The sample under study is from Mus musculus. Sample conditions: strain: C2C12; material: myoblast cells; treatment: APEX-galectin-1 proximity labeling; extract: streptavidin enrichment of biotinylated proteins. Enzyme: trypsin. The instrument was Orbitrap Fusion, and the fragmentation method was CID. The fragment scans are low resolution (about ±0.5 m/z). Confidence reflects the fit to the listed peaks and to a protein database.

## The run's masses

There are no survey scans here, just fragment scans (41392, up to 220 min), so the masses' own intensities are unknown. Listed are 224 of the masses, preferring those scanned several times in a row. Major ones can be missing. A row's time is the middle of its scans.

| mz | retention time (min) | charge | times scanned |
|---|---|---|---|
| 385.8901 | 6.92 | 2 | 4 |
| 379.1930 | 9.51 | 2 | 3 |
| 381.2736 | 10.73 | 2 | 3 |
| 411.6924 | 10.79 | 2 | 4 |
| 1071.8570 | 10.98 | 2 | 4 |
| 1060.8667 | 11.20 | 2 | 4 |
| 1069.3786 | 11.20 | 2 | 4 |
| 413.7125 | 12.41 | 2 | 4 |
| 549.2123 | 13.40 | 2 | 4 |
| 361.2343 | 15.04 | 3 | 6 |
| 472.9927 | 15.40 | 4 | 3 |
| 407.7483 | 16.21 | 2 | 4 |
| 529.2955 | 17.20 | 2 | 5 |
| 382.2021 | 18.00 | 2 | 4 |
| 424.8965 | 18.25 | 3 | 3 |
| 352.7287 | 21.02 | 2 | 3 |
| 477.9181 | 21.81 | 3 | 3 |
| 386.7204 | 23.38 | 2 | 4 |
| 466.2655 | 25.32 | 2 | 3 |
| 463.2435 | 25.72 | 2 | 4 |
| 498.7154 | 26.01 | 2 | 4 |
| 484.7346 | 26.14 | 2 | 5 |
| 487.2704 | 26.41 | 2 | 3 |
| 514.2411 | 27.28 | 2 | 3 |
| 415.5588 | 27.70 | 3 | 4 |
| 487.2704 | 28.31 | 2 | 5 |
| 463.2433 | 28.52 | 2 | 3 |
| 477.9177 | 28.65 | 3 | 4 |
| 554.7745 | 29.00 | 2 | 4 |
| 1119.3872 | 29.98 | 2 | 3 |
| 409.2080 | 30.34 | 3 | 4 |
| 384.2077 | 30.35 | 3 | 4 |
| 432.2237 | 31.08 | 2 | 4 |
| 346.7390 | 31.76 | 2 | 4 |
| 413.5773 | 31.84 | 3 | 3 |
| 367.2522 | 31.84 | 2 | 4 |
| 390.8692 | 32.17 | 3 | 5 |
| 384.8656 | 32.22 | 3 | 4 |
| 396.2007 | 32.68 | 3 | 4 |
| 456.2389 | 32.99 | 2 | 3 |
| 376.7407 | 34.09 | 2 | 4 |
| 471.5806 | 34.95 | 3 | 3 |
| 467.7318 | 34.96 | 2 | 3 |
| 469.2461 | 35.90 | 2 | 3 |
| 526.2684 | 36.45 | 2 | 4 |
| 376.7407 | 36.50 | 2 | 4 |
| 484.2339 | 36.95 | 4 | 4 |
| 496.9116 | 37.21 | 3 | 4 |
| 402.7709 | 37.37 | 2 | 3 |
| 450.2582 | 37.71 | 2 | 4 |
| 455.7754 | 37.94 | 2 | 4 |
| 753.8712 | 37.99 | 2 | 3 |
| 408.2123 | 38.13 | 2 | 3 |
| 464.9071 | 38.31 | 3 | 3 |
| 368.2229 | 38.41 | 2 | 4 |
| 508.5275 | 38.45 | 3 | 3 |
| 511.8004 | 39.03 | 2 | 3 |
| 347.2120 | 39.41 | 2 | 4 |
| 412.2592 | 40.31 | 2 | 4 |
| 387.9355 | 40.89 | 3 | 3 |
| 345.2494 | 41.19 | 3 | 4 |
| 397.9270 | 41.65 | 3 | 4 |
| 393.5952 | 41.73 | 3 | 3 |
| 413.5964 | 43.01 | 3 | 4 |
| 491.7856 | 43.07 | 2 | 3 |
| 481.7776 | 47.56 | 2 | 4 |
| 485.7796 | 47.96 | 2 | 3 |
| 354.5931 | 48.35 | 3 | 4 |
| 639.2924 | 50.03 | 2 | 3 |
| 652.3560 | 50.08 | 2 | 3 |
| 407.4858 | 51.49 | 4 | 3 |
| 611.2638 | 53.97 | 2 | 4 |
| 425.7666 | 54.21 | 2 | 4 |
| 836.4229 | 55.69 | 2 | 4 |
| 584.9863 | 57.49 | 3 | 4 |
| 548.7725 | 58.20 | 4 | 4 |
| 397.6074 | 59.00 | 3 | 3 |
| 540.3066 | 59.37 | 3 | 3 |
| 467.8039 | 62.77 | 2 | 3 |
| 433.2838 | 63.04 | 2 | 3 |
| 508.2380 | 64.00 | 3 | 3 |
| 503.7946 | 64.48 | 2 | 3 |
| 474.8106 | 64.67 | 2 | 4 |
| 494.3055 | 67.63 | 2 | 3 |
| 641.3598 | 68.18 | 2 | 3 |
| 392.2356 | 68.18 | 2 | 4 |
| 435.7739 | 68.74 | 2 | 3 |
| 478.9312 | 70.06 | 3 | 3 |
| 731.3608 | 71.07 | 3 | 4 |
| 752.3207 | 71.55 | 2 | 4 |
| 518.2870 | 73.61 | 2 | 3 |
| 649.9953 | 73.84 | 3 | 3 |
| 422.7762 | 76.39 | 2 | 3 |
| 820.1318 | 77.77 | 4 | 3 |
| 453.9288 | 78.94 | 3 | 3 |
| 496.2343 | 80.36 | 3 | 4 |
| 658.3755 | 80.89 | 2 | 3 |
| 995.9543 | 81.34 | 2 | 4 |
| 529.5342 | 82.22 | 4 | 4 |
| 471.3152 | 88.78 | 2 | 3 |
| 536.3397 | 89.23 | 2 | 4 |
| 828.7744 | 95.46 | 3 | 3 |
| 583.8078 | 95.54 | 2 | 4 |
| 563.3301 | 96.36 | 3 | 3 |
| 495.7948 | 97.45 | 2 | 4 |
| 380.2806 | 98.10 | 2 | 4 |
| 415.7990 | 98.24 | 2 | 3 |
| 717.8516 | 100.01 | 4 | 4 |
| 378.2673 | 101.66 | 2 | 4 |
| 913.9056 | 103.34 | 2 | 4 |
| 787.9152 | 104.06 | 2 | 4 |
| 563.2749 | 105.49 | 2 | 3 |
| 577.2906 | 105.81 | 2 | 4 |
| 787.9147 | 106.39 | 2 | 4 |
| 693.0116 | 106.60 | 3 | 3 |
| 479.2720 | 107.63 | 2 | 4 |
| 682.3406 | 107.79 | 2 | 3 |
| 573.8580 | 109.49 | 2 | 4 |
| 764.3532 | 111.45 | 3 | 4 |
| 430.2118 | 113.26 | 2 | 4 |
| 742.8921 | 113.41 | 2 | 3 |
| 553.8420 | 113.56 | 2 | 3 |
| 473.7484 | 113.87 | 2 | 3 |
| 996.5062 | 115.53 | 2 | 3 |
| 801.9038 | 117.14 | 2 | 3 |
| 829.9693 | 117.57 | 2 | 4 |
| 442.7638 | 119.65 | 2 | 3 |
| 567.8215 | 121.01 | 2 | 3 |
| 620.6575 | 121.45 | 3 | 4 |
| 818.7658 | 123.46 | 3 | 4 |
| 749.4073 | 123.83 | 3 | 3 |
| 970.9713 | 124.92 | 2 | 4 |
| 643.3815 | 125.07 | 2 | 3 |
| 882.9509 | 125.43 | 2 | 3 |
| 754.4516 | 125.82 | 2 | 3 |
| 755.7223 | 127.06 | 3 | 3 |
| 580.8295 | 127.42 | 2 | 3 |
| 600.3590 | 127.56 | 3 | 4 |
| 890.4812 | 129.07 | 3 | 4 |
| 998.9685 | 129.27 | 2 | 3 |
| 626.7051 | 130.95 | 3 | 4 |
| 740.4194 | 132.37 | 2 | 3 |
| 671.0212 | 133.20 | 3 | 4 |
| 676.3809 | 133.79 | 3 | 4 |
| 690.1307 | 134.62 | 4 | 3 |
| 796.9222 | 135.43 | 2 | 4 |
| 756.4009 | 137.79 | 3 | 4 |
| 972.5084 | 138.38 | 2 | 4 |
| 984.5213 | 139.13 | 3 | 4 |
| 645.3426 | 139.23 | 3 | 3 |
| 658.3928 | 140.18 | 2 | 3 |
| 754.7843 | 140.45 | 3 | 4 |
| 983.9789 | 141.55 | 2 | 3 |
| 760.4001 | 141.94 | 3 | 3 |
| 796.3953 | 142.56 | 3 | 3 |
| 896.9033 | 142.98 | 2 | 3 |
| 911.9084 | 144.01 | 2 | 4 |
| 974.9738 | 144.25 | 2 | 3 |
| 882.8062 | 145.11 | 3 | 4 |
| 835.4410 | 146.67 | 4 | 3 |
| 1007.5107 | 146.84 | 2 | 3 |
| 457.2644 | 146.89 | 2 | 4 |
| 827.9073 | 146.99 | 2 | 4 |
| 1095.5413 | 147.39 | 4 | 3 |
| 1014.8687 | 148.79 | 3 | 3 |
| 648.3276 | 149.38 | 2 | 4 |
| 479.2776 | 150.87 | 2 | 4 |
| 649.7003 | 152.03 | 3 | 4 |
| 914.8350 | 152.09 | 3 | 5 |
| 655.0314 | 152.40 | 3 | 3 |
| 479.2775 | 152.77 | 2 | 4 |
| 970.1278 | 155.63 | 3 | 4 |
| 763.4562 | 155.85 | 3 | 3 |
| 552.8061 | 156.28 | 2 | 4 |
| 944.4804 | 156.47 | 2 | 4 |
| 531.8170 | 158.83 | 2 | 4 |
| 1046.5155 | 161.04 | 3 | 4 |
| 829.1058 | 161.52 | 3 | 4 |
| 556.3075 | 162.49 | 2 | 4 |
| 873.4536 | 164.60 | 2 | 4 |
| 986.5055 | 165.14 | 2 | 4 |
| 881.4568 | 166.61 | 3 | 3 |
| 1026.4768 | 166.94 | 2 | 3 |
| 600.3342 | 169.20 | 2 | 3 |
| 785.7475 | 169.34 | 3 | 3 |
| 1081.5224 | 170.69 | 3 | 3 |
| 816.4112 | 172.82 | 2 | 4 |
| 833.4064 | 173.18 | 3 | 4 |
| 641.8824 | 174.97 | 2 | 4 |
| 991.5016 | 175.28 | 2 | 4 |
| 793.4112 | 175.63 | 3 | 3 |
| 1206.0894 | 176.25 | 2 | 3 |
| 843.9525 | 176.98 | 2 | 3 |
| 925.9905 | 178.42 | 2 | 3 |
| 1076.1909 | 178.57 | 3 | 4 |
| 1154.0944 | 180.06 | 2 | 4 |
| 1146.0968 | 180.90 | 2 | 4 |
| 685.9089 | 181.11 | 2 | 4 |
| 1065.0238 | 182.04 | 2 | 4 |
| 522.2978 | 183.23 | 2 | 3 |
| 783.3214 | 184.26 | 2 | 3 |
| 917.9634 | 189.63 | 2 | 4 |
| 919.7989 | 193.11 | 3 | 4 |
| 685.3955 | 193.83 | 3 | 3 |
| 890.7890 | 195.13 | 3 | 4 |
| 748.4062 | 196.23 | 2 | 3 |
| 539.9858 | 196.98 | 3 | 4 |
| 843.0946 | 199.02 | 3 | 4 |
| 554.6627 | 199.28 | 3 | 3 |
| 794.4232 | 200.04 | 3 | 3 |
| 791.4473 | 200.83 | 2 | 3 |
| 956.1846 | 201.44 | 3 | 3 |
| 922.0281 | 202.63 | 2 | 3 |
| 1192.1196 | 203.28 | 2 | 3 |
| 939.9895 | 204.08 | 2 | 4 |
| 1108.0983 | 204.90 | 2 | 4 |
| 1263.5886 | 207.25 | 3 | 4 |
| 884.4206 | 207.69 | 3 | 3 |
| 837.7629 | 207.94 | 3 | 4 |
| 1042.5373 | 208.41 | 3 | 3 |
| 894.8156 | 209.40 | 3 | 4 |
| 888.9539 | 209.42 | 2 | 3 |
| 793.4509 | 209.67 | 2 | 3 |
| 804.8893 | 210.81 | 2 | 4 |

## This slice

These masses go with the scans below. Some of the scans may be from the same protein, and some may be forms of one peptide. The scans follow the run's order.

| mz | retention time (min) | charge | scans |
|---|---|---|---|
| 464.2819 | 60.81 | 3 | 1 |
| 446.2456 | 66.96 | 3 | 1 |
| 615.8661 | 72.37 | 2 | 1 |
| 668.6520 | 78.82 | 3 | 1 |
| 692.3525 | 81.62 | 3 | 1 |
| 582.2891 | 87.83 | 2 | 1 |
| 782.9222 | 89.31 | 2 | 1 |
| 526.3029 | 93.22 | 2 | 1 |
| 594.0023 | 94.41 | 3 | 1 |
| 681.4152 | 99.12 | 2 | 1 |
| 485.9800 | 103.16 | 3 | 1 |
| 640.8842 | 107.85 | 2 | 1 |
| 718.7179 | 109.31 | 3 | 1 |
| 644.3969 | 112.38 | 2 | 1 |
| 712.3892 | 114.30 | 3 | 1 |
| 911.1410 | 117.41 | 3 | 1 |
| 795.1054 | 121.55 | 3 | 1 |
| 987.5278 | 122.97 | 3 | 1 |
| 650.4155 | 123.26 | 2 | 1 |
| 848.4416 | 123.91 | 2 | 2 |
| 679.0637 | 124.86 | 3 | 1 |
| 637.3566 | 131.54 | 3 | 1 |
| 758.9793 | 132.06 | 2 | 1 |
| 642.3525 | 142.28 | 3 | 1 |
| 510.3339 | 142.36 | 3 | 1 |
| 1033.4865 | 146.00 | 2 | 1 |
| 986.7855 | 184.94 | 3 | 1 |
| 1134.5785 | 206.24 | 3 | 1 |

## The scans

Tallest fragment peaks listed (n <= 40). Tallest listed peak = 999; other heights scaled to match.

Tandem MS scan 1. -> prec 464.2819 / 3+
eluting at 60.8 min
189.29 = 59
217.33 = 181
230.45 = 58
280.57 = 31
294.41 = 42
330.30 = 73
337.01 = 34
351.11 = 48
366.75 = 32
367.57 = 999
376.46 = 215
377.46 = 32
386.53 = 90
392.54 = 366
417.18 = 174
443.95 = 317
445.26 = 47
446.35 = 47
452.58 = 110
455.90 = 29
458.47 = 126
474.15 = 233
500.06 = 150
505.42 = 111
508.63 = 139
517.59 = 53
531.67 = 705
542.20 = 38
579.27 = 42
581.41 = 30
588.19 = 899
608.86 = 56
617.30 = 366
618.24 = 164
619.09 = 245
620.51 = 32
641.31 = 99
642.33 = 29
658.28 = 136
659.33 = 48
Annotated peaks: y1 at 376.46, y2 at 505.42, y4++ at 366.75, y7++ at 517.59, b6++ at 443.95, b7++ or y7-H2O++ at 508.63, y1 isotope at 377.46
Rank 1: (tmt)-QTSLLNEK(tmt) - probable
Protein: Myoferlin (Myof, Q69ZN7)

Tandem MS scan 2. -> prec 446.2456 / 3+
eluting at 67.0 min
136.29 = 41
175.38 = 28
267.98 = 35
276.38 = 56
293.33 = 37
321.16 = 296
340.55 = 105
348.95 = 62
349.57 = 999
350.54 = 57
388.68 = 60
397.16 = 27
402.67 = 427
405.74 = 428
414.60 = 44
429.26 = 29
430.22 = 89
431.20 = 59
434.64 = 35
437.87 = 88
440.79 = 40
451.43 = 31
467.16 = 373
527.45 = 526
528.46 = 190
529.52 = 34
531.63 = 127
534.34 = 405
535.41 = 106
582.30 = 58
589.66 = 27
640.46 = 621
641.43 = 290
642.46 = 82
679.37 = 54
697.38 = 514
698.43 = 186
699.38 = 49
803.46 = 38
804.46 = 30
Annotated peaks: y5++ at 348.95, y6++ at 405.74, b2 at 430.22, b3 at 527.45, b4++ at 321.16, b5++ at 402.67, y5-NH3 at 679.37, immonium Y at 136.29, b3 isotope at 528.46
Rank 1: (tmt)-LSPNYVVC(cam)R - probable
Protein: Carbonic anhydrase-related protein (Ca8, P28651)

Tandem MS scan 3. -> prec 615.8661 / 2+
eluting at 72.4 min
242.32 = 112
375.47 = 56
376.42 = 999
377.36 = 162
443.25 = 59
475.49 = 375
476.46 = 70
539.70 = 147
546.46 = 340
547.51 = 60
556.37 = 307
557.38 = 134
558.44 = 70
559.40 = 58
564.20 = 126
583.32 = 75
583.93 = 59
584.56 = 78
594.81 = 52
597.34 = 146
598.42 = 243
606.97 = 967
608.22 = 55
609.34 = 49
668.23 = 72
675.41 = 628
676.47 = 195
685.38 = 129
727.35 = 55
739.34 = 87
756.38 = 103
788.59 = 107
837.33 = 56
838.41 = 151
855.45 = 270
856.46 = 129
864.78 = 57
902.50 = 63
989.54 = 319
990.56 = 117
Annotated peaks: y1 at 376.42, y2 at 475.49, y3 at 546.46, y4 at 675.41, y5 at 788.59, y6 at 902.50, y7 at 989.54, b2 at 242.32, b4 at 443.25, b5 at 556.37, b6 at 685.38, b7 at 756.38, b8 at 855.45, b6-NH3 at 668.23, b7-NH3 at 739.34, b8-H2O at 837.33, b8-NH3 at 838.41, prec-H2O++ at 606.97, y1 isotope at 377.36, y2 isotope at 476.46, y3 isotope at 547.51, b5 isotope at 557.38, y4 isotope at 676.47, b8 isotope at 856.46, y7 isotope at 990.56
Rank 1: LQSNIEAVK(tmt) - confident
Protein: Myoferlin (Myof, Q69ZN7)

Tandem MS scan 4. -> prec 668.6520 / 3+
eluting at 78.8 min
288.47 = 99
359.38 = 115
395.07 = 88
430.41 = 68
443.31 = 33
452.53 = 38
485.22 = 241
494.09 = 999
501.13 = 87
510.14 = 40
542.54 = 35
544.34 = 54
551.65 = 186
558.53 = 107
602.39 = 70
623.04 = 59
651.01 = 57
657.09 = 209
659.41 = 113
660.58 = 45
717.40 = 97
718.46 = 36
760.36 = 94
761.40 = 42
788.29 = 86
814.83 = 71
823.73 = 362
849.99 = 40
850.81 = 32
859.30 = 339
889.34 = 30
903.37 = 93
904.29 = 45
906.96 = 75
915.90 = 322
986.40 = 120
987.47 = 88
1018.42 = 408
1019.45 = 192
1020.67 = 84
Annotated peaks: y5 at 544.34, y6 at 659.41, y7 at 760.36, y8 at 889.34, y9 at 986.40, y9++ at 494.09, y10++ at 551.65, b3 at 501.13, b4 at 602.39, b5 at 717.40, b7 at 903.37, b8 at 1018.42, b9++ at 558.53, b10++ at 623.04, b14++ at 823.73, b15++ at 859.30, b16++ at 915.90, b15-H2O++ at 849.99, y3 or b5++ at 359.38, y9-NH3++ or y9-H2O++ at 485.22, y6 isotope at 660.58, b5 isotope at 718.46, y7 isotope at 761.40, b7 isotope at 904.29, y9 isotope at 987.47, b8 isotope at 1019.45
Rank 1: (tmt)-AEATDADDPETDNAALR - confident
Protein: Cadherin-15 (Cdh15, P33146)

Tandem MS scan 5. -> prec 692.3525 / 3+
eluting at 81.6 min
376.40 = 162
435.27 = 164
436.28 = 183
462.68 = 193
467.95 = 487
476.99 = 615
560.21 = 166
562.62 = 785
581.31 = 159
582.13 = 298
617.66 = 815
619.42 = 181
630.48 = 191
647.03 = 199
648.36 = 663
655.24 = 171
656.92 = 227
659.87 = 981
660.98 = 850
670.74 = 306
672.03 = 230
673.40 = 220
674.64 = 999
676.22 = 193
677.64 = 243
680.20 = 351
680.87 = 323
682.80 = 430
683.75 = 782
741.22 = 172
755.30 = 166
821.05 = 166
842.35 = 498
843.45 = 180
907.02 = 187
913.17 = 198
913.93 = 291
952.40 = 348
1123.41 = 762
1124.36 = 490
Annotated peaks: y6 at 755.30, y7 at 842.35, y8 at 913.17, y10 at 1123.41, y10++ at 562.62, y11++ at 741.22, y12++ at 821.05, y14++ at 907.02, b4 at 435.27, b6 at 952.40, b6++ at 476.99, b8++ at 582.13, b9++ at 617.66, y7 isotope at 843.45, y10 isotope at 1124.36
Rank 1: FDATC(cam)K(tmt)PLASTTQYSR - probable
Protein: Myoferlin (Myof, Q69ZN7)

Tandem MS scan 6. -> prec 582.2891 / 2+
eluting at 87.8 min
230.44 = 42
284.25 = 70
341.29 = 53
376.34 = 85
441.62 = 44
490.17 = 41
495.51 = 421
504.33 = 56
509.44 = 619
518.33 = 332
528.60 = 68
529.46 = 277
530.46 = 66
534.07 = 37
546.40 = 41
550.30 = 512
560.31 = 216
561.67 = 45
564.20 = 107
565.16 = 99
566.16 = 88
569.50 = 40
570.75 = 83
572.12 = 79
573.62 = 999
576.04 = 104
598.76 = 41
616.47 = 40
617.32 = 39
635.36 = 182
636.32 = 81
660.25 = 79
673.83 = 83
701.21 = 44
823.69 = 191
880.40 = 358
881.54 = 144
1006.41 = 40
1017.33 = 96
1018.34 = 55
Annotated peaks: y2 at 284.25, y3 at 341.29, y4 at 504.33, y5 at 635.36, b3 at 529.46, b4 at 660.25, b5 at 823.69, b6 at 880.40, b7++ at 509.44, prec-H2O++ at 573.62, b3 isotope at 530.46, y5 isotope at 636.32, b6 isotope at 881.54
Rank 1: (tmt)-LADMYGHQ - probable
Protein: Cadherin-15 (Cdh15, P33146)

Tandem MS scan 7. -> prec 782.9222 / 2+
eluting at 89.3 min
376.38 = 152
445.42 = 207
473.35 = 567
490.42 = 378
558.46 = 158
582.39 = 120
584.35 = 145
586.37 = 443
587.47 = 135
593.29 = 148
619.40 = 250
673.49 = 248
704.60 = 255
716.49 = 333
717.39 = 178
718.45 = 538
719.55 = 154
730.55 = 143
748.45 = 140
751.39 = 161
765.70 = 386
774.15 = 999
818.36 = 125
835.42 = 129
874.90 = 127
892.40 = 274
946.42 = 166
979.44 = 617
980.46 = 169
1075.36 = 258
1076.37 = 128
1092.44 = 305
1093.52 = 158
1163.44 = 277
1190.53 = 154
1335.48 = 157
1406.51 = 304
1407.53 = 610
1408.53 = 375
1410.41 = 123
Annotated peaks: y1 at 376.38, y3 at 619.40, y4 at 748.45, y5 at 835.42, y6 at 892.40, y7 at 979.44, y8 at 1092.44, b2 at 473.35, b3 at 586.37, b4 at 673.49, b7 at 946.42, b8 at 1075.36, y5-NH3 at 818.36, a2 at 445.42, a3 at 558.46, y2 or y7++ at 490.42, prec-H2O++ at 774.15, b3 isotope at 587.47, y7 isotope at 980.46, b8 isotope at 1076.37, y8 isotope at 1093.52
Rank 1: (tmt)-GWISGSEENK(tmt) - confident
Protein: Myoferlin (Myof, Q69ZN7)

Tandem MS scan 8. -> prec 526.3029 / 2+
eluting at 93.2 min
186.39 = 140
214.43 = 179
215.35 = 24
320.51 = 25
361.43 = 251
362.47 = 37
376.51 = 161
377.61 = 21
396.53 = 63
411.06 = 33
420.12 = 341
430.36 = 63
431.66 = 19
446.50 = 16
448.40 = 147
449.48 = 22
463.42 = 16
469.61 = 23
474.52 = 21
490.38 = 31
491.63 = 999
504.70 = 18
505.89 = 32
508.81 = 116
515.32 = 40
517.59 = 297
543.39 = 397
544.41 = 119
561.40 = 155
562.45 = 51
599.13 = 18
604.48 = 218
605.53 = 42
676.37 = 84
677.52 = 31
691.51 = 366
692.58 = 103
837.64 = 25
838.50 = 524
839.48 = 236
Annotated peaks: y1 at 376.51, y2 at 491.63, y3 at 604.48, y4 at 691.51, y5 at 838.50, y5++ at 420.12, y6++ at 469.61, b2 at 214.43, b3 at 361.43, b4 at 448.40, b5 at 561.40, b6 at 676.37, y2-NH3 at 474.52, b4-H2O at 430.36, b5-H2O at 543.39, a2 at 186.39, prec-H2O++ at 517.59, b3 isotope at 362.47, y1 isotope at 377.61, b4 isotope at 449.48, b5 isotope at 562.45, y3 isotope at 605.53, b6 isotope at 677.52, y4 isotope at 692.58, y5 isotope at 839.48
Rank 1: NVFSIDK(tmt) - confident
Protein: Cadherin-15 (Cdh15, P33146)

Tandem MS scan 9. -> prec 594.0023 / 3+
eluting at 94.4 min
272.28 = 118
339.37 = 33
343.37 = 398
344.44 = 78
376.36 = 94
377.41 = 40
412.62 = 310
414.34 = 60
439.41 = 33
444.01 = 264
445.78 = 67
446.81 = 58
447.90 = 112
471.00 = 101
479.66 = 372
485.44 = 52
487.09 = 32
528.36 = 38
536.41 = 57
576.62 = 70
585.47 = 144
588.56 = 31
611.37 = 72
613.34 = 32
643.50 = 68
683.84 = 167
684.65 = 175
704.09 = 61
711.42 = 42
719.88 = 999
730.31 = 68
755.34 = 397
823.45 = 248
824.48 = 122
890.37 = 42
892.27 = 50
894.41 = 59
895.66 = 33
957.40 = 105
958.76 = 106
Annotated peaks: y2 at 272.28, y3 at 343.37, y4 at 414.34, y5 at 485.44, y6 at 613.34, y8 at 823.45, y8++ at 412.62, y9 at 894.41, y9++ at 447.90, b4 at 643.50, b6++ at 444.01, b7 at 957.40, b7++ at 479.66, b11++ at 683.84, b12++ at 719.88, b13++ at 755.34, y8 isotope at 824.48
Rank 1: (tmt)-VSVQNEAPLQAAAPR - confident
Protein: Cadherin-15 (Cdh15, P33146)

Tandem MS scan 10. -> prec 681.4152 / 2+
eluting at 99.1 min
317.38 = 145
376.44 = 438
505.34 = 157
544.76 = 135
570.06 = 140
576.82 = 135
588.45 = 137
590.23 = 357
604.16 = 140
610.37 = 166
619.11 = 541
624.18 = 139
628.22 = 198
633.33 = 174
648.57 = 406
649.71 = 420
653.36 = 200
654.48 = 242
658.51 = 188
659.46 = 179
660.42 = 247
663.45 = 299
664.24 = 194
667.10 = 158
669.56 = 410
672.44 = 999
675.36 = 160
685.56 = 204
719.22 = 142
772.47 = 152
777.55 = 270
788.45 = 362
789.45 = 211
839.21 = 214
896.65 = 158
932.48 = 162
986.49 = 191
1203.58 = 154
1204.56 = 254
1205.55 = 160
Annotated peaks: y3 at 588.45, y4 at 685.56, y5 at 772.47, y6 at 932.48, b3 at 590.23, b7 at 986.49, prec-H2O++ at 672.44
Rank 1: (tmt)-SIC(cam)SPLVK(tmt) - confident
Protein: Myoferlin (Myof, Q69ZN7)

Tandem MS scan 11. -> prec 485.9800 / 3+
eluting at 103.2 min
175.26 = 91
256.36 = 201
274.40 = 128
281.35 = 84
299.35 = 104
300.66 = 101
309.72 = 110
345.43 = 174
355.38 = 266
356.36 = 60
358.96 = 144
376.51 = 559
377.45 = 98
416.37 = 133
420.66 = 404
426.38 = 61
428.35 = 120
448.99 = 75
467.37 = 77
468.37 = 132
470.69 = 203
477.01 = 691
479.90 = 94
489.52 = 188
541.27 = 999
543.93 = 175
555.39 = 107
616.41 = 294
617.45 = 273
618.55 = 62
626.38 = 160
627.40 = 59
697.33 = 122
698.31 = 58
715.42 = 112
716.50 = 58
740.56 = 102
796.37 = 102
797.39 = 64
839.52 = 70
Annotated peaks: y1 at 376.51, y2 at 489.52, y4++ at 358.96, b6 at 740.56, b7 at 839.52, b7++ at 420.66, b9++ at 541.27, y1 isotope at 377.45
Rank 1: RLPYPLVQIK(tmt) - confident
Protein: Cadherin-15 (Cdh15, P33146)

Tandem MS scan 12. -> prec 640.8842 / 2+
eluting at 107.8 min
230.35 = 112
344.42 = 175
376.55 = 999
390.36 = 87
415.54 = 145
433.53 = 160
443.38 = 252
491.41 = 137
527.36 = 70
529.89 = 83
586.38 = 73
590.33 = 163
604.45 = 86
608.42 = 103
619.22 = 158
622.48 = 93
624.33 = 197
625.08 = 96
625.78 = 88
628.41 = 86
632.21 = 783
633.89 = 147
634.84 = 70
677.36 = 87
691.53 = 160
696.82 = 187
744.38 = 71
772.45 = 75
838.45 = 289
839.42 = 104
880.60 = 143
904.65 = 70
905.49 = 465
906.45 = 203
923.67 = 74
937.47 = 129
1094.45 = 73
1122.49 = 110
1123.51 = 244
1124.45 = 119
Relative to scan 8, the neutral mass is about 229.16 Da heavier. Shared peaks include that scan's y1, y2, y3, y4 and y5. Moved by the same mass: that scan's b2 to 443.38, b3 to 590.33, b4 to 677.36, b6 to 905.49.
Annotated peaks: y1 at 376.55, y2 at 491.41, y3 at 604.45, y4 at 691.53, y5 at 838.45, y6 at 937.47, b1 at 344.42, b2 at 443.38, b3 at 590.33, b4 at 677.36, b6 at 905.49, y3-H2O at 586.38, b5-H2O at 772.45, a2 at 415.54, prec-H2O++ at 632.21, y5 isotope at 839.42, b6 isotope at 906.45
Rank 1: (tmt)-NVFSIDK(tmt) - confident
Protein: Cadherin-15 (Cdh15, P33146)

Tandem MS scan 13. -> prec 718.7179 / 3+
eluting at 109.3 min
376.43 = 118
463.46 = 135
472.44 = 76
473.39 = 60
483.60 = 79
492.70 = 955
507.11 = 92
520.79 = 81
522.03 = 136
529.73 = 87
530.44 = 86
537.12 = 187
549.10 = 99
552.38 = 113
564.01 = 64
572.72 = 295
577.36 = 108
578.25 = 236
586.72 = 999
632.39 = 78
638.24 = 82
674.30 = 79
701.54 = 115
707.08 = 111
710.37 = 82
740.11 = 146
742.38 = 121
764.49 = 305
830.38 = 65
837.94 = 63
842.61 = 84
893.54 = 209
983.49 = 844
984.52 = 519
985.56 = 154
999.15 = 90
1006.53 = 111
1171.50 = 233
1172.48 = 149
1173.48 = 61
Annotated peaks: y6 at 742.38, y9 at 983.49, y9++ at 492.70, y10++ at 549.10, y13++ at 842.61, y15+++ at 638.24, b6++ at 472.44, b7++ at 529.73, b8 at 1171.50, b8++ at 586.72, b11++ at 707.08, b8-H2O++ at 577.36, y9 isotope at 984.52, b8 isotope at 1172.48
Rank 1: LEVEDK(tmt)DLPGSPNWVAR - possible
Protein: Cadherin-15 (Cdh15, P33146), if the peptide is right

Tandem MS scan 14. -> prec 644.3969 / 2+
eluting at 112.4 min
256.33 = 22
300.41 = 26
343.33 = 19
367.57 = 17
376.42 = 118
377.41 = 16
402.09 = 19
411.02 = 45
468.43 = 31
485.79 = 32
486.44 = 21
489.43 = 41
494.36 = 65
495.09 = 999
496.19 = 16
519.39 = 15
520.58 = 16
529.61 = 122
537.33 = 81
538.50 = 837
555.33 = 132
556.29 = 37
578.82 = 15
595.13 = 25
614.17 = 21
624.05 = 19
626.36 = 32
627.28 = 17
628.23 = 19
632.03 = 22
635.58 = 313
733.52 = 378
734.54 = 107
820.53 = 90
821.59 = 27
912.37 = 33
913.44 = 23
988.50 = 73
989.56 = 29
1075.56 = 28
Annotated peaks: y1 at 376.42, y2 at 489.43, y4 at 733.52, y5 at 820.53, y5++ at 411.02, y7 at 988.50, y7++ at 495.09, y8 at 1075.56, y8++ at 538.50, y9++ at 595.13, b3 at 300.41, b5 at 468.43, b6 at 555.33, b9 at 912.37, y7-H2O++ at 485.79, y8-H2O++ at 529.61, b6-H2O at 537.33, prec-H2O++ at 635.58, y1 isotope at 377.41, b6 isotope at 556.29, y4 isotope at 734.54, y5 isotope at 821.59, b9 isotope at 913.44, y7 isotope at 989.56
Rank 1: VLSPASPFLK(tmt) - confident
Protein: Cadherin-15 (Cdh15, P33146)

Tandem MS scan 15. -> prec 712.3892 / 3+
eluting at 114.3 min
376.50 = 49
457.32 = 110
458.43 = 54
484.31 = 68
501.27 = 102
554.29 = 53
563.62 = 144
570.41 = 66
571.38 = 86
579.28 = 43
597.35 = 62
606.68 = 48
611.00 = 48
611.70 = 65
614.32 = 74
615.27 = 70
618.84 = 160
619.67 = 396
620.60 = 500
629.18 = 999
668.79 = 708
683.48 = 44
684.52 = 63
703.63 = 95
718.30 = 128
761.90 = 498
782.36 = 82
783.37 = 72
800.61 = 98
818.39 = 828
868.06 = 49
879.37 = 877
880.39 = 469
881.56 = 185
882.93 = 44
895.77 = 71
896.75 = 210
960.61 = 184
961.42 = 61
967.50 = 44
Annotated peaks: y4 at 554.29, y6 at 782.36, y7 at 879.37, y8++ at 618.84, y10++ at 718.30, y11++ at 761.90, y12++ at 818.39, y15++ at 960.61, b5 at 501.27, b6 at 614.32, b10++ at 629.18, y7 isotope at 880.39
Rank 1: TNEGVLSVVK(tmt)PLDYESR - confident
Protein: Cadherin-15 (Cdh15, P33146)

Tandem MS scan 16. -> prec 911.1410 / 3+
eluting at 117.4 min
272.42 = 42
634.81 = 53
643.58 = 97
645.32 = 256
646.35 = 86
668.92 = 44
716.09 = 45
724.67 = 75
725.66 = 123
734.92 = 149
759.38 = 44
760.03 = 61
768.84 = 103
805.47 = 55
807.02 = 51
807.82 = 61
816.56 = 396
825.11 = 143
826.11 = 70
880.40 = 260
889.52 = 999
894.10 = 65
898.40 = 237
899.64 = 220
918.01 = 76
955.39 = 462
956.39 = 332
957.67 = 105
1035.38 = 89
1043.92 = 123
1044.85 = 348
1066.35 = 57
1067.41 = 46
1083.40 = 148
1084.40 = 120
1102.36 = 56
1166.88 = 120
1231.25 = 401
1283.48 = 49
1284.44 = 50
Annotated peaks: y5 at 645.32, y8 at 898.40, y9 at 955.39, y10 at 1083.40, y12 at 1283.48, b5 at 816.56, b10++ at 643.58, b12++ at 768.84, b13++ at 825.11, b18++ at 1043.92, y10-NH3 at 1066.35, b11-H2O++ at 716.09, b12-H2O++ at 759.38, b18-H2O++ or b18-NH3++ at 1035.38, y5 isotope at 646.35, y9 isotope at 956.39, y10-NH3 isotope at 1067.41, y10 isotope at 1084.40
Rank 1: SDK(tmt)QQLGSVIYSIQGPGVDEEPR - probable
Protein: Cadherin-15 (Cdh15, P33146)

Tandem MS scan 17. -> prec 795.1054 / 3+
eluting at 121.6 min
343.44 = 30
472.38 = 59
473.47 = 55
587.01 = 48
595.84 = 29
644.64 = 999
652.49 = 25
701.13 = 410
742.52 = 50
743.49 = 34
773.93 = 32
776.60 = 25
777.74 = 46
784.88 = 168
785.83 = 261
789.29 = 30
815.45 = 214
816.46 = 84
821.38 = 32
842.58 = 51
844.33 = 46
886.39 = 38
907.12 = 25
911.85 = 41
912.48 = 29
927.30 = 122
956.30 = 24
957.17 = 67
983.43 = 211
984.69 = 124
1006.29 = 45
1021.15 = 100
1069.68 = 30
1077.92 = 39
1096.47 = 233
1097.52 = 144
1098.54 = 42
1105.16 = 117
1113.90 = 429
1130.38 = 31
Annotated peaks: y6 at 742.52, y8 at 886.39, y9 at 983.43, y12++ at 784.88, y13++ at 842.58, y14++ at 907.12, y16++ at 1021.15, b1 at 343.44, b2 at 472.38, b5 at 815.45, b6++ at 587.01, b7++ at 644.64, b8++ at 701.13, b11++ at 821.38, b13++ at 927.30, b15++ at 1069.68, b16++ at 1105.16, prec-H2O+++ at 789.29, b5 isotope at 816.46
Rank 1: (tmt)-LEVEDK(tmt)DLPGSPNWVAR - confident
Protein: Cadherin-15 (Cdh15, P33146)

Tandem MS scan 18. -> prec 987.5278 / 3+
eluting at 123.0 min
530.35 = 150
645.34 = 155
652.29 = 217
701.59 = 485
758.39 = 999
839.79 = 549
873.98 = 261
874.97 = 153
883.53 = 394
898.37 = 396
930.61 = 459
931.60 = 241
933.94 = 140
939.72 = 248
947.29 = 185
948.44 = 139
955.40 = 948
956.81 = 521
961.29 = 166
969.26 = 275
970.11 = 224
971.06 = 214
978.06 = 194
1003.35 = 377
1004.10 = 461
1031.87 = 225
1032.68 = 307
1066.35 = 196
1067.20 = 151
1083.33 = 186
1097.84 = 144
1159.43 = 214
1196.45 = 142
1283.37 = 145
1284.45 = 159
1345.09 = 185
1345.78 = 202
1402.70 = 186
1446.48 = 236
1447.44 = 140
Relative to scan 16, the neutral mass is about 229.16 Da heavier. Recurring here: scan 16's y5, y8, y9, y10 and y12. Shifted by that mass, divided by the ion's charge: that scan's b10++ to 758.39, b13++ to 939.72.
Annotated peaks: y4 at 530.35, y5 at 645.34, y8 at 898.37, y9 at 955.40, y10 at 1083.33, y11 at 1196.45, y12 at 1283.37, y13 at 1446.48, b8++ at 652.29, b9++ at 701.59, b10++ at 758.39, b11++ at 839.79, b13++ at 939.72, b14++ at 1003.35, b15++ at 1031.87, b21++ at 1345.09, y10-NH3 at 1066.35, b13-H2O++ at 930.61, y10-NH3 isotope at 1067.20, y13 isotope at 1447.44
Rank 1: (tmt)-SDK(tmt)QQLGSVIYSIQGPGVDEEPR - confident
Protein: Cadherin-15 (Cdh15, P33146)

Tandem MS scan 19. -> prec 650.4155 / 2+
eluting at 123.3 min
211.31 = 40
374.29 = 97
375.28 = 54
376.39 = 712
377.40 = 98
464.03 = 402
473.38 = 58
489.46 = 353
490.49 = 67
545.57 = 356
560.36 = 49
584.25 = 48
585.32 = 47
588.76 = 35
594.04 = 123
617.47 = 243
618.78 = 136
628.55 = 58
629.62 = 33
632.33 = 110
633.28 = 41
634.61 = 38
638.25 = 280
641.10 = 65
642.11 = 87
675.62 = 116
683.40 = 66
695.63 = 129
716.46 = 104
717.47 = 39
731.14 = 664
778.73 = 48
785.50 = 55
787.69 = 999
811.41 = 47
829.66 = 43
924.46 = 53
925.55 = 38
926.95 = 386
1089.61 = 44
Compared with scan 11, this peptide measures about 156.10 Da lighter. Shared peaks include scan 11's y1 and y2. Shifted by that mass: that scan's b7 to 683.40 (b6 here).
Annotated peaks: y1 at 376.39, y2 at 489.46, y3 at 617.47, y4 at 716.46, y5 at 829.66, y6++ at 464.03, y7 at 1089.61, y7++ at 545.57, y8++ at 594.04, b2 at 211.31, b3 at 374.29, b6 at 683.40, b7 at 811.41, y1 isotope at 377.40, y2 isotope at 490.49, y4 isotope at 717.47
Rank 1: LPYPLVQIK(tmt) - confident
Protein: Cadherin-15 (Cdh15, P33146)

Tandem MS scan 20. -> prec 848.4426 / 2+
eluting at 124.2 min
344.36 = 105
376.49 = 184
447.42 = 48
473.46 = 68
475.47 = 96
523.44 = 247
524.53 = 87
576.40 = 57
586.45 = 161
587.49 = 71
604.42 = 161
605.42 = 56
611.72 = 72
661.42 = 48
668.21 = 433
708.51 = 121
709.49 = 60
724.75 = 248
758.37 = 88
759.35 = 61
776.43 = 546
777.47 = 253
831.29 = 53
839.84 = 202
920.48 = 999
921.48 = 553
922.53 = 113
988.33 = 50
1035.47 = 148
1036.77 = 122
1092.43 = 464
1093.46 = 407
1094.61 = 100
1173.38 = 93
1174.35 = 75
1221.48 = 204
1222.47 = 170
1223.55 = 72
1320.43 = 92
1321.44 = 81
Annotated peaks: y1 at 376.49, y2 at 523.44, y4 at 708.51, y6 at 920.48, y7 at 1035.47, y8 at 1092.43, y9 at 1221.48, y9++ at 611.72, y10++ at 668.21, y11++ at 724.75, b4 at 475.47, b5 at 604.42, b6 at 661.42, b7 at 776.43, b9 at 988.33, b11 at 1173.38, b12 at 1320.43, b3-H2O at 344.36, b5-H2O at 586.45, b7-H2O at 758.37, a4 at 447.42, a5 at 576.40, y2 isotope at 524.53, b5-H2O isotope at 587.49, b5 isotope at 605.42, y4 isotope at 709.49, b7 isotope at 777.47, y6 isotope at 921.48, y8 isotope at 1093.46, b11 isotope at 1174.35, y9 isotope at 1222.47, b12 isotope at 1321.44
Rank 1: FTILEGDPDGQFK(tmt) - confident
Protein: Cadherin-15 (Cdh15, P33146)

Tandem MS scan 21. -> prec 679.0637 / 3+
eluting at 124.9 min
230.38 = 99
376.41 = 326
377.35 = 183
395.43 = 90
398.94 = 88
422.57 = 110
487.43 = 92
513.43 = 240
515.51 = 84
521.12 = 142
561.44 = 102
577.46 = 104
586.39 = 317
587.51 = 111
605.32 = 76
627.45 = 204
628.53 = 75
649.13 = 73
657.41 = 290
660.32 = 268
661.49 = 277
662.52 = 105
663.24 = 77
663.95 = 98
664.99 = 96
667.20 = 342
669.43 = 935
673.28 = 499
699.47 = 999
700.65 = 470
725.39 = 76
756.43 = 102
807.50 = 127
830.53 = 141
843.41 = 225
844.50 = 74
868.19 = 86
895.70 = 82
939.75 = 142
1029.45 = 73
Annotated peaks: y1 at 376.41, y2 at 513.43, y3 at 627.45, y4 at 756.43, y5 at 843.41, y7 at 1029.45, y7++ at 515.51, y11++ at 725.39, y13++ at 868.19, b2 at 487.43, b3 at 586.39, b4 at 699.47, b5++ at 398.94, b13++ at 830.53, prec-H2O+++ at 673.28, b3 isotope at 587.51, y3 isotope at 628.53, b4 isotope at 700.65, y5 isotope at 844.50
Rank 1: (tmt)-AWVIPPISVSENHK(tmt) - confident
Protein: Cadherin-15 (Cdh15, P33146)

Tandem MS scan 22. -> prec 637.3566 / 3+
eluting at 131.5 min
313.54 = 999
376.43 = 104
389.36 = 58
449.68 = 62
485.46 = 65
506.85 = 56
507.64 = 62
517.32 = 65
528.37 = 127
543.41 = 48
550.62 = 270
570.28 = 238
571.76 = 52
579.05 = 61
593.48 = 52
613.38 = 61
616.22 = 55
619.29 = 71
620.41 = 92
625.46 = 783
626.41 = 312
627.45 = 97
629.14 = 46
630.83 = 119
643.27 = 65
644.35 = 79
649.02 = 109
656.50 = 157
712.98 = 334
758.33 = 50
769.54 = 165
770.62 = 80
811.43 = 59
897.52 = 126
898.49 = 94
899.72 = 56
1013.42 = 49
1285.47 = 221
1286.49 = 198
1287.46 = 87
Annotated peaks: y4 at 528.37, y5 at 625.46, y5++ at 313.54, y7 at 811.43, y8++ at 449.68, y9 at 1013.42, y10++ at 571.76, b3 at 543.41, b4 at 656.50, b5 at 769.54, b6 at 897.52, b7++ at 506.85, b8++ at 550.62, b9++ at 579.05, b9-H2O++ or b9-NH3++ at 570.28, y5 isotope at 626.41, b5 isotope at 770.62
Rank 1: (tmt)-LSLLLQDSGEPPQQR - confident
Protein: Cadherin-15 (Cdh15, P33146)

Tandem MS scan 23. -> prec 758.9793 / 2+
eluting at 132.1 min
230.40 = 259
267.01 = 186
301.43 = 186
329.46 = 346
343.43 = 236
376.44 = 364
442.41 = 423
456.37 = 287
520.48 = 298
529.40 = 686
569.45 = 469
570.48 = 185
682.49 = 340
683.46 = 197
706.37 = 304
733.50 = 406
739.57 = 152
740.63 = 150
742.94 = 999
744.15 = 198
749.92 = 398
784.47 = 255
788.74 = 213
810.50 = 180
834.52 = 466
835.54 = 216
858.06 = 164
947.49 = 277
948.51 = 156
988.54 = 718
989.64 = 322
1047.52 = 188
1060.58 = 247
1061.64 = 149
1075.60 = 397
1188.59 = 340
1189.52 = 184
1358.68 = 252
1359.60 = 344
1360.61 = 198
Relative to scan 14, the neutral mass is about 229.16 Da heavier. The peaks in common include that scan's y1, y4, y7 and y8. Shifted by that mass: scan 14's b3 to 529.40, b6 to 784.47.
Annotated peaks: y1 at 376.44, y4 at 733.50, y7 at 988.54, y8 at 1075.60, y9 at 1188.59, b1 at 329.46, b2 at 442.41, b3 at 529.40, b6 at 784.47, a1 at 301.43, prec-H2O++ at 749.92, y7 isotope at 989.64, y9 isotope at 1189.52
Rank 1: (tmt)-VLSPASPFLK(tmt) - confident
Protein: Cadherin-15 (Cdh15, P33146)

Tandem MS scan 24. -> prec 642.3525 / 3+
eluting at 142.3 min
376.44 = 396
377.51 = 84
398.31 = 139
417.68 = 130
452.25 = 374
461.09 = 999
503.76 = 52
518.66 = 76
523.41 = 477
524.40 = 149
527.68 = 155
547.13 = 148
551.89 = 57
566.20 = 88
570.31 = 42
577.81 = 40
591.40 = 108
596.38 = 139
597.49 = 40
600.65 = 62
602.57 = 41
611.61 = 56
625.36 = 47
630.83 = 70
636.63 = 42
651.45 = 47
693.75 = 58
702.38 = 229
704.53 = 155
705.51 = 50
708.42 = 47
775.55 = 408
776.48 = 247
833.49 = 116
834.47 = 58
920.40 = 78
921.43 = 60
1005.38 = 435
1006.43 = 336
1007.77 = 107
Compared with scan 20, the neutral mass is about 229.17 Da heavier. Shared peaks include that scan's y1, y2, y4, y6 and y9++. Shifted by that mass: that scan's b4 to 704.53, b5 to 833.49, b7 to 1005.38.
Annotated peaks: y1 at 376.44, y2 at 523.41, y3 at 651.45, y4 at 708.42, y6 at 920.40, y6++ at 461.09, y7++ at 518.66, y8++ at 547.13, y9++ at 611.61, b3 at 591.40, b4 at 704.53, b5 at 833.49, b7 at 1005.38, b8++ at 551.89, prec-H2O+++ at 636.63, y1 isotope at 377.51, y2 isotope at 524.40, b4 isotope at 705.51, b5 isotope at 834.47, b7 isotope at 1006.43
Rank 1: (tmt)-FTILEGDPDGQFK(tmt) - confident
Protein: Cadherin-15 (Cdh15, P33146)

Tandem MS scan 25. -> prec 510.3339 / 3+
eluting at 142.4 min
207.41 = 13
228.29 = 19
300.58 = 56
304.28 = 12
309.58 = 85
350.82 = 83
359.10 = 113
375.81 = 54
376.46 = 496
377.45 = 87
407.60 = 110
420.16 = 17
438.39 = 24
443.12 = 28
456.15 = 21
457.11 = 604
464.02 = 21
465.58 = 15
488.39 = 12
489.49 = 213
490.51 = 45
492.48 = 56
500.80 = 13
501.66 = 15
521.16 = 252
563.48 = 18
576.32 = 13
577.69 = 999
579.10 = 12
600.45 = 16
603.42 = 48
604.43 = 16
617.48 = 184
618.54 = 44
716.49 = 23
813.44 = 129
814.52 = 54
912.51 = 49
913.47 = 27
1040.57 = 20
Relative to scan 19, the neutral mass is about 229.16 Da heavier. Recurring here: that scan's y1, y2, y3, y4 and y6++. Shifted by that mass: that scan's b3 to 603.42, b6 to 912.51, b7 to 1040.57.
Annotated peaks: y1 at 376.46, y2 at 489.49, y3 at 617.48, y3++ at 309.58, y4 at 716.49, y4++ at 359.10, y6++ at 464.02, b3 at 603.42, b4++ at 350.82, b5 at 813.44, b5++ at 407.60, b6 at 912.51, b6++ at 457.11, b7 at 1040.57, b7++ at 521.16, b8++ at 577.69, y1 isotope at 377.45, y2 isotope at 490.51, b3 isotope at 604.43, y3 isotope at 618.54, b5 isotope at 814.52, b6 isotope at 913.47
Rank 1: (tmt)-LPYPLVQIK(tmt) - confident
Protein: Cadherin-15 (Cdh15, P33146)

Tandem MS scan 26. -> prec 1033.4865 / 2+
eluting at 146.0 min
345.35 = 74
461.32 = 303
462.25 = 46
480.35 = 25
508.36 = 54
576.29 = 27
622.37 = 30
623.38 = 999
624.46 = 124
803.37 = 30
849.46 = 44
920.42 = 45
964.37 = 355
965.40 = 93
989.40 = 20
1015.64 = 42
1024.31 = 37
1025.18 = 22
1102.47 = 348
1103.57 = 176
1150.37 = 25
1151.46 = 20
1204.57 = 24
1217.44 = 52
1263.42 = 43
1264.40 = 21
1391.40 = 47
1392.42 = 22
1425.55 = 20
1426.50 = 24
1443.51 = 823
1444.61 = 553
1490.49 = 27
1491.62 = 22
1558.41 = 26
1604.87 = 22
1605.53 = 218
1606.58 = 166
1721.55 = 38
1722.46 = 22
Annotated peaks: y5 at 461.32, y6 at 576.29, y8 at 803.37, y10 at 1102.47, y11 at 1217.44, y13 at 1443.51, y15 at 1721.55, b1 at 345.35, b2 at 508.36, b3 at 623.38, b5 at 849.46, b6 at 964.37, b7 at 1150.37, b8 at 1263.42, b9 at 1391.40, b10 at 1490.49, b11 at 1605.53, y13-H2O at 1425.55, y13-NH3 at 1426.50, a2 at 480.35, prec-H2O++ at 1024.31, y5 isotope at 462.25, b3 isotope at 624.46, b6 isotope at 965.40, y10 isotope at 1103.57, b7 isotope at 1151.46, b8 isotope at 1264.40, b9 isotope at 1392.42, y13 isotope at 1444.61, b10 isotope at 1491.62, b11 isotope at 1606.58, y15 isotope at 1722.46
Rank 1: (tmt)-DYDPEDWLQVDGATGR - confident
Protein: Cadherin-15 (Cdh15, P33146)

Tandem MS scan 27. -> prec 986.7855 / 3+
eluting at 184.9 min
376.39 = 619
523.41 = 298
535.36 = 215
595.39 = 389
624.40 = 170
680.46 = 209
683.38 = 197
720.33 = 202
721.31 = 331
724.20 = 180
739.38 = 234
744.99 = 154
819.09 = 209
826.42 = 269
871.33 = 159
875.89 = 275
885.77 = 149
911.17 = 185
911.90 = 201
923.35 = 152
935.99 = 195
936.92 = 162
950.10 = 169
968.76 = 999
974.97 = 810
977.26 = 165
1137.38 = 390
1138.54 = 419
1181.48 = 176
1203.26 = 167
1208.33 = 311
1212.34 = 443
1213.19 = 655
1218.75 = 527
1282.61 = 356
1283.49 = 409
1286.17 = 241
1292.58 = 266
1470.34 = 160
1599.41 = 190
Annotated peaks: y1 at 376.39, y2 at 523.41, y3 at 624.40, y4 at 739.38, y5 at 826.42, y8++ at 595.39, y10++ at 680.46, y11++ at 744.99, y13++ at 875.89, y14++ at 911.90, b7 at 923.35, b9 at 1137.38, b10 at 1208.33, b12 at 1470.34, b13 at 1599.41, b15++ at 885.77, b16++ at 935.99, b21++ at 1218.75
Rank 1: IYDC(cam)ELEDVADFEGLTDFSDTFK(tmt) - confident
Protein: Myoferlin (Myof, Q69ZN7)

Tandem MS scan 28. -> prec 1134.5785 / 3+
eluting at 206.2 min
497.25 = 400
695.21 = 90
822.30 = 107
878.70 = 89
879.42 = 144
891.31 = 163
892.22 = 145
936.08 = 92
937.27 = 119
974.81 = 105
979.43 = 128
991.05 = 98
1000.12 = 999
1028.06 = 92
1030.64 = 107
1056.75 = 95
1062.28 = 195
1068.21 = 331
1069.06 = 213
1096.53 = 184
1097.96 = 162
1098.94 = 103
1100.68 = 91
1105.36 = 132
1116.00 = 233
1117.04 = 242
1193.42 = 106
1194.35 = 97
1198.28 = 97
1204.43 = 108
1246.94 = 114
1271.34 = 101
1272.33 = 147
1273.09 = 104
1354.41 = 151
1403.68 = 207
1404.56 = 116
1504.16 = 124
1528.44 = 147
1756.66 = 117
Annotated peaks: y6 at 695.21, y8 at 891.31, y12 at 1193.42, y14 at 1403.68, b3 at 497.25, b6 at 822.30, b7 at 937.27, b9 at 1198.28, b12 at 1528.44, b14 at 1756.66, b15++ at 936.08, b16++ at 1000.12, b18++ at 1105.36, b24++ at 1354.41, b27++ at 1504.16, b16-H2O++ at 991.05, b22-H2O++ at 1246.94, y12 isotope at 1194.35, y14 isotope at 1404.56
Rank 1: (tmt)-APVPIDDNFC(cam)GLDINQPLGGSTPVEGLTLY - probable
Protein: Plexin-A2 (Plxna2, P70207)

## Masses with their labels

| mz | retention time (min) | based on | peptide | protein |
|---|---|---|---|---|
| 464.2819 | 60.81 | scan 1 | (tmt)-QTSLLNEK(tmt) | Myof |
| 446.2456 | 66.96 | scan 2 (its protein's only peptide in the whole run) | (tmt)-LSPNYVVC(cam)R | Ca8 (rests on one peptide) |
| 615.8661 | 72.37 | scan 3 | LQSNIEAVK(tmt) | Myof |
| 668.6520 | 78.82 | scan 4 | (tmt)-AEATDADDPETDNAALR | Cdh15 |
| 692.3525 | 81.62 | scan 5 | FDATC(cam)K(tmt)PLASTTQYSR | Myof |
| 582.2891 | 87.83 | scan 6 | (tmt)-LADMYGHQ | Cdh15 |
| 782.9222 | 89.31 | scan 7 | (tmt)-GWISGSEENK(tmt) | Myof |
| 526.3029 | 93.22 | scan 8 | NVFSIDK(tmt) | Cdh15 |
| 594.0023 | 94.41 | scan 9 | (tmt)-VSVQNEAPLQAAAPR | Cdh15 |
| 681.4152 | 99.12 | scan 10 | (tmt)-SIC(cam)SPLVK(tmt) | Myof |
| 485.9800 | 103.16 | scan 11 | RLPYPLVQIK(tmt) | Cdh15 |
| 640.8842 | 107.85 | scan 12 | (tmt)-NVFSIDK(tmt) | Cdh15 |
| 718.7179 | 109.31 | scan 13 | LEVEDK(tmt)DLPGSPNWVAR (uncertain) | Cdh15, if the peptide is right |
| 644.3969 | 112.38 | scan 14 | VLSPASPFLK(tmt) | Cdh15 |
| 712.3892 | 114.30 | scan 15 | TNEGVLSVVK(tmt)PLDYESR | Cdh15 |
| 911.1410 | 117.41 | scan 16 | SDK(tmt)QQLGSVIYSIQGPGVDEEPR | Cdh15 |
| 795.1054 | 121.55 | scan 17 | (tmt)-LEVEDK(tmt)DLPGSPNWVAR | Cdh15 |
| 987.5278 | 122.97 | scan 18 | (tmt)-SDK(tmt)QQLGSVIYSIQGPGVDEEPR | Cdh15 |
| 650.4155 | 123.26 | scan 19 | LPYPLVQIK(tmt) | Cdh15 |
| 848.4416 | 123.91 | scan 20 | FTILEGDPDGQFK(tmt) | Cdh15 |
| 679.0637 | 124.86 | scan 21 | (tmt)-AWVIPPISVSENHK(tmt) | Cdh15 |
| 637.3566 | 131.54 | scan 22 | (tmt)-LSLLLQDSGEPPQQR | Cdh15 |
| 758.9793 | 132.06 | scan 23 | (tmt)-VLSPASPFLK(tmt) | Cdh15 |
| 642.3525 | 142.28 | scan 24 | (tmt)-FTILEGDPDGQFK(tmt) | Cdh15 |
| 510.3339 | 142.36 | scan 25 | (tmt)-LPYPLVQIK(tmt) | Cdh15 |
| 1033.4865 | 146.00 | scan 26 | (tmt)-DYDPEDWLQVDGATGR | Cdh15 |
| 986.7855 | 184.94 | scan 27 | IYDC(cam)ELEDVADFEGLTDFSDTFK(tmt) | Myof |
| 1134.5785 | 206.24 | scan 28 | (tmt)-APVPIDDNFC(cam)GLDINQPLGGSTPVEGLTLY | Plxna2 |

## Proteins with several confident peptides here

- Scans 1, 3, 5, 7, 10 and 27: 6 peptides of Myoferlin (Myof, Q69ZN7). These scans cover residues 103-110, 593-608, 654-662, 1217-1224, 1467-1489 and 1806-1815 of its 2048 residues.
- Scans 4, 6, 8, 9, 11, 12, 14, 15, 16, 17, 18, 19, 20, 21, 22, 23, 24, 25 and 26: 14 peptides of Cadherin-15 (Cdh15, P33146). These scans cover residues 45-98, 173-189, 280-309, 316-332, 339-353, 414-429, 435-444, 556-570 and 777-784 of its 784 residues. Scan 13 may belong here too.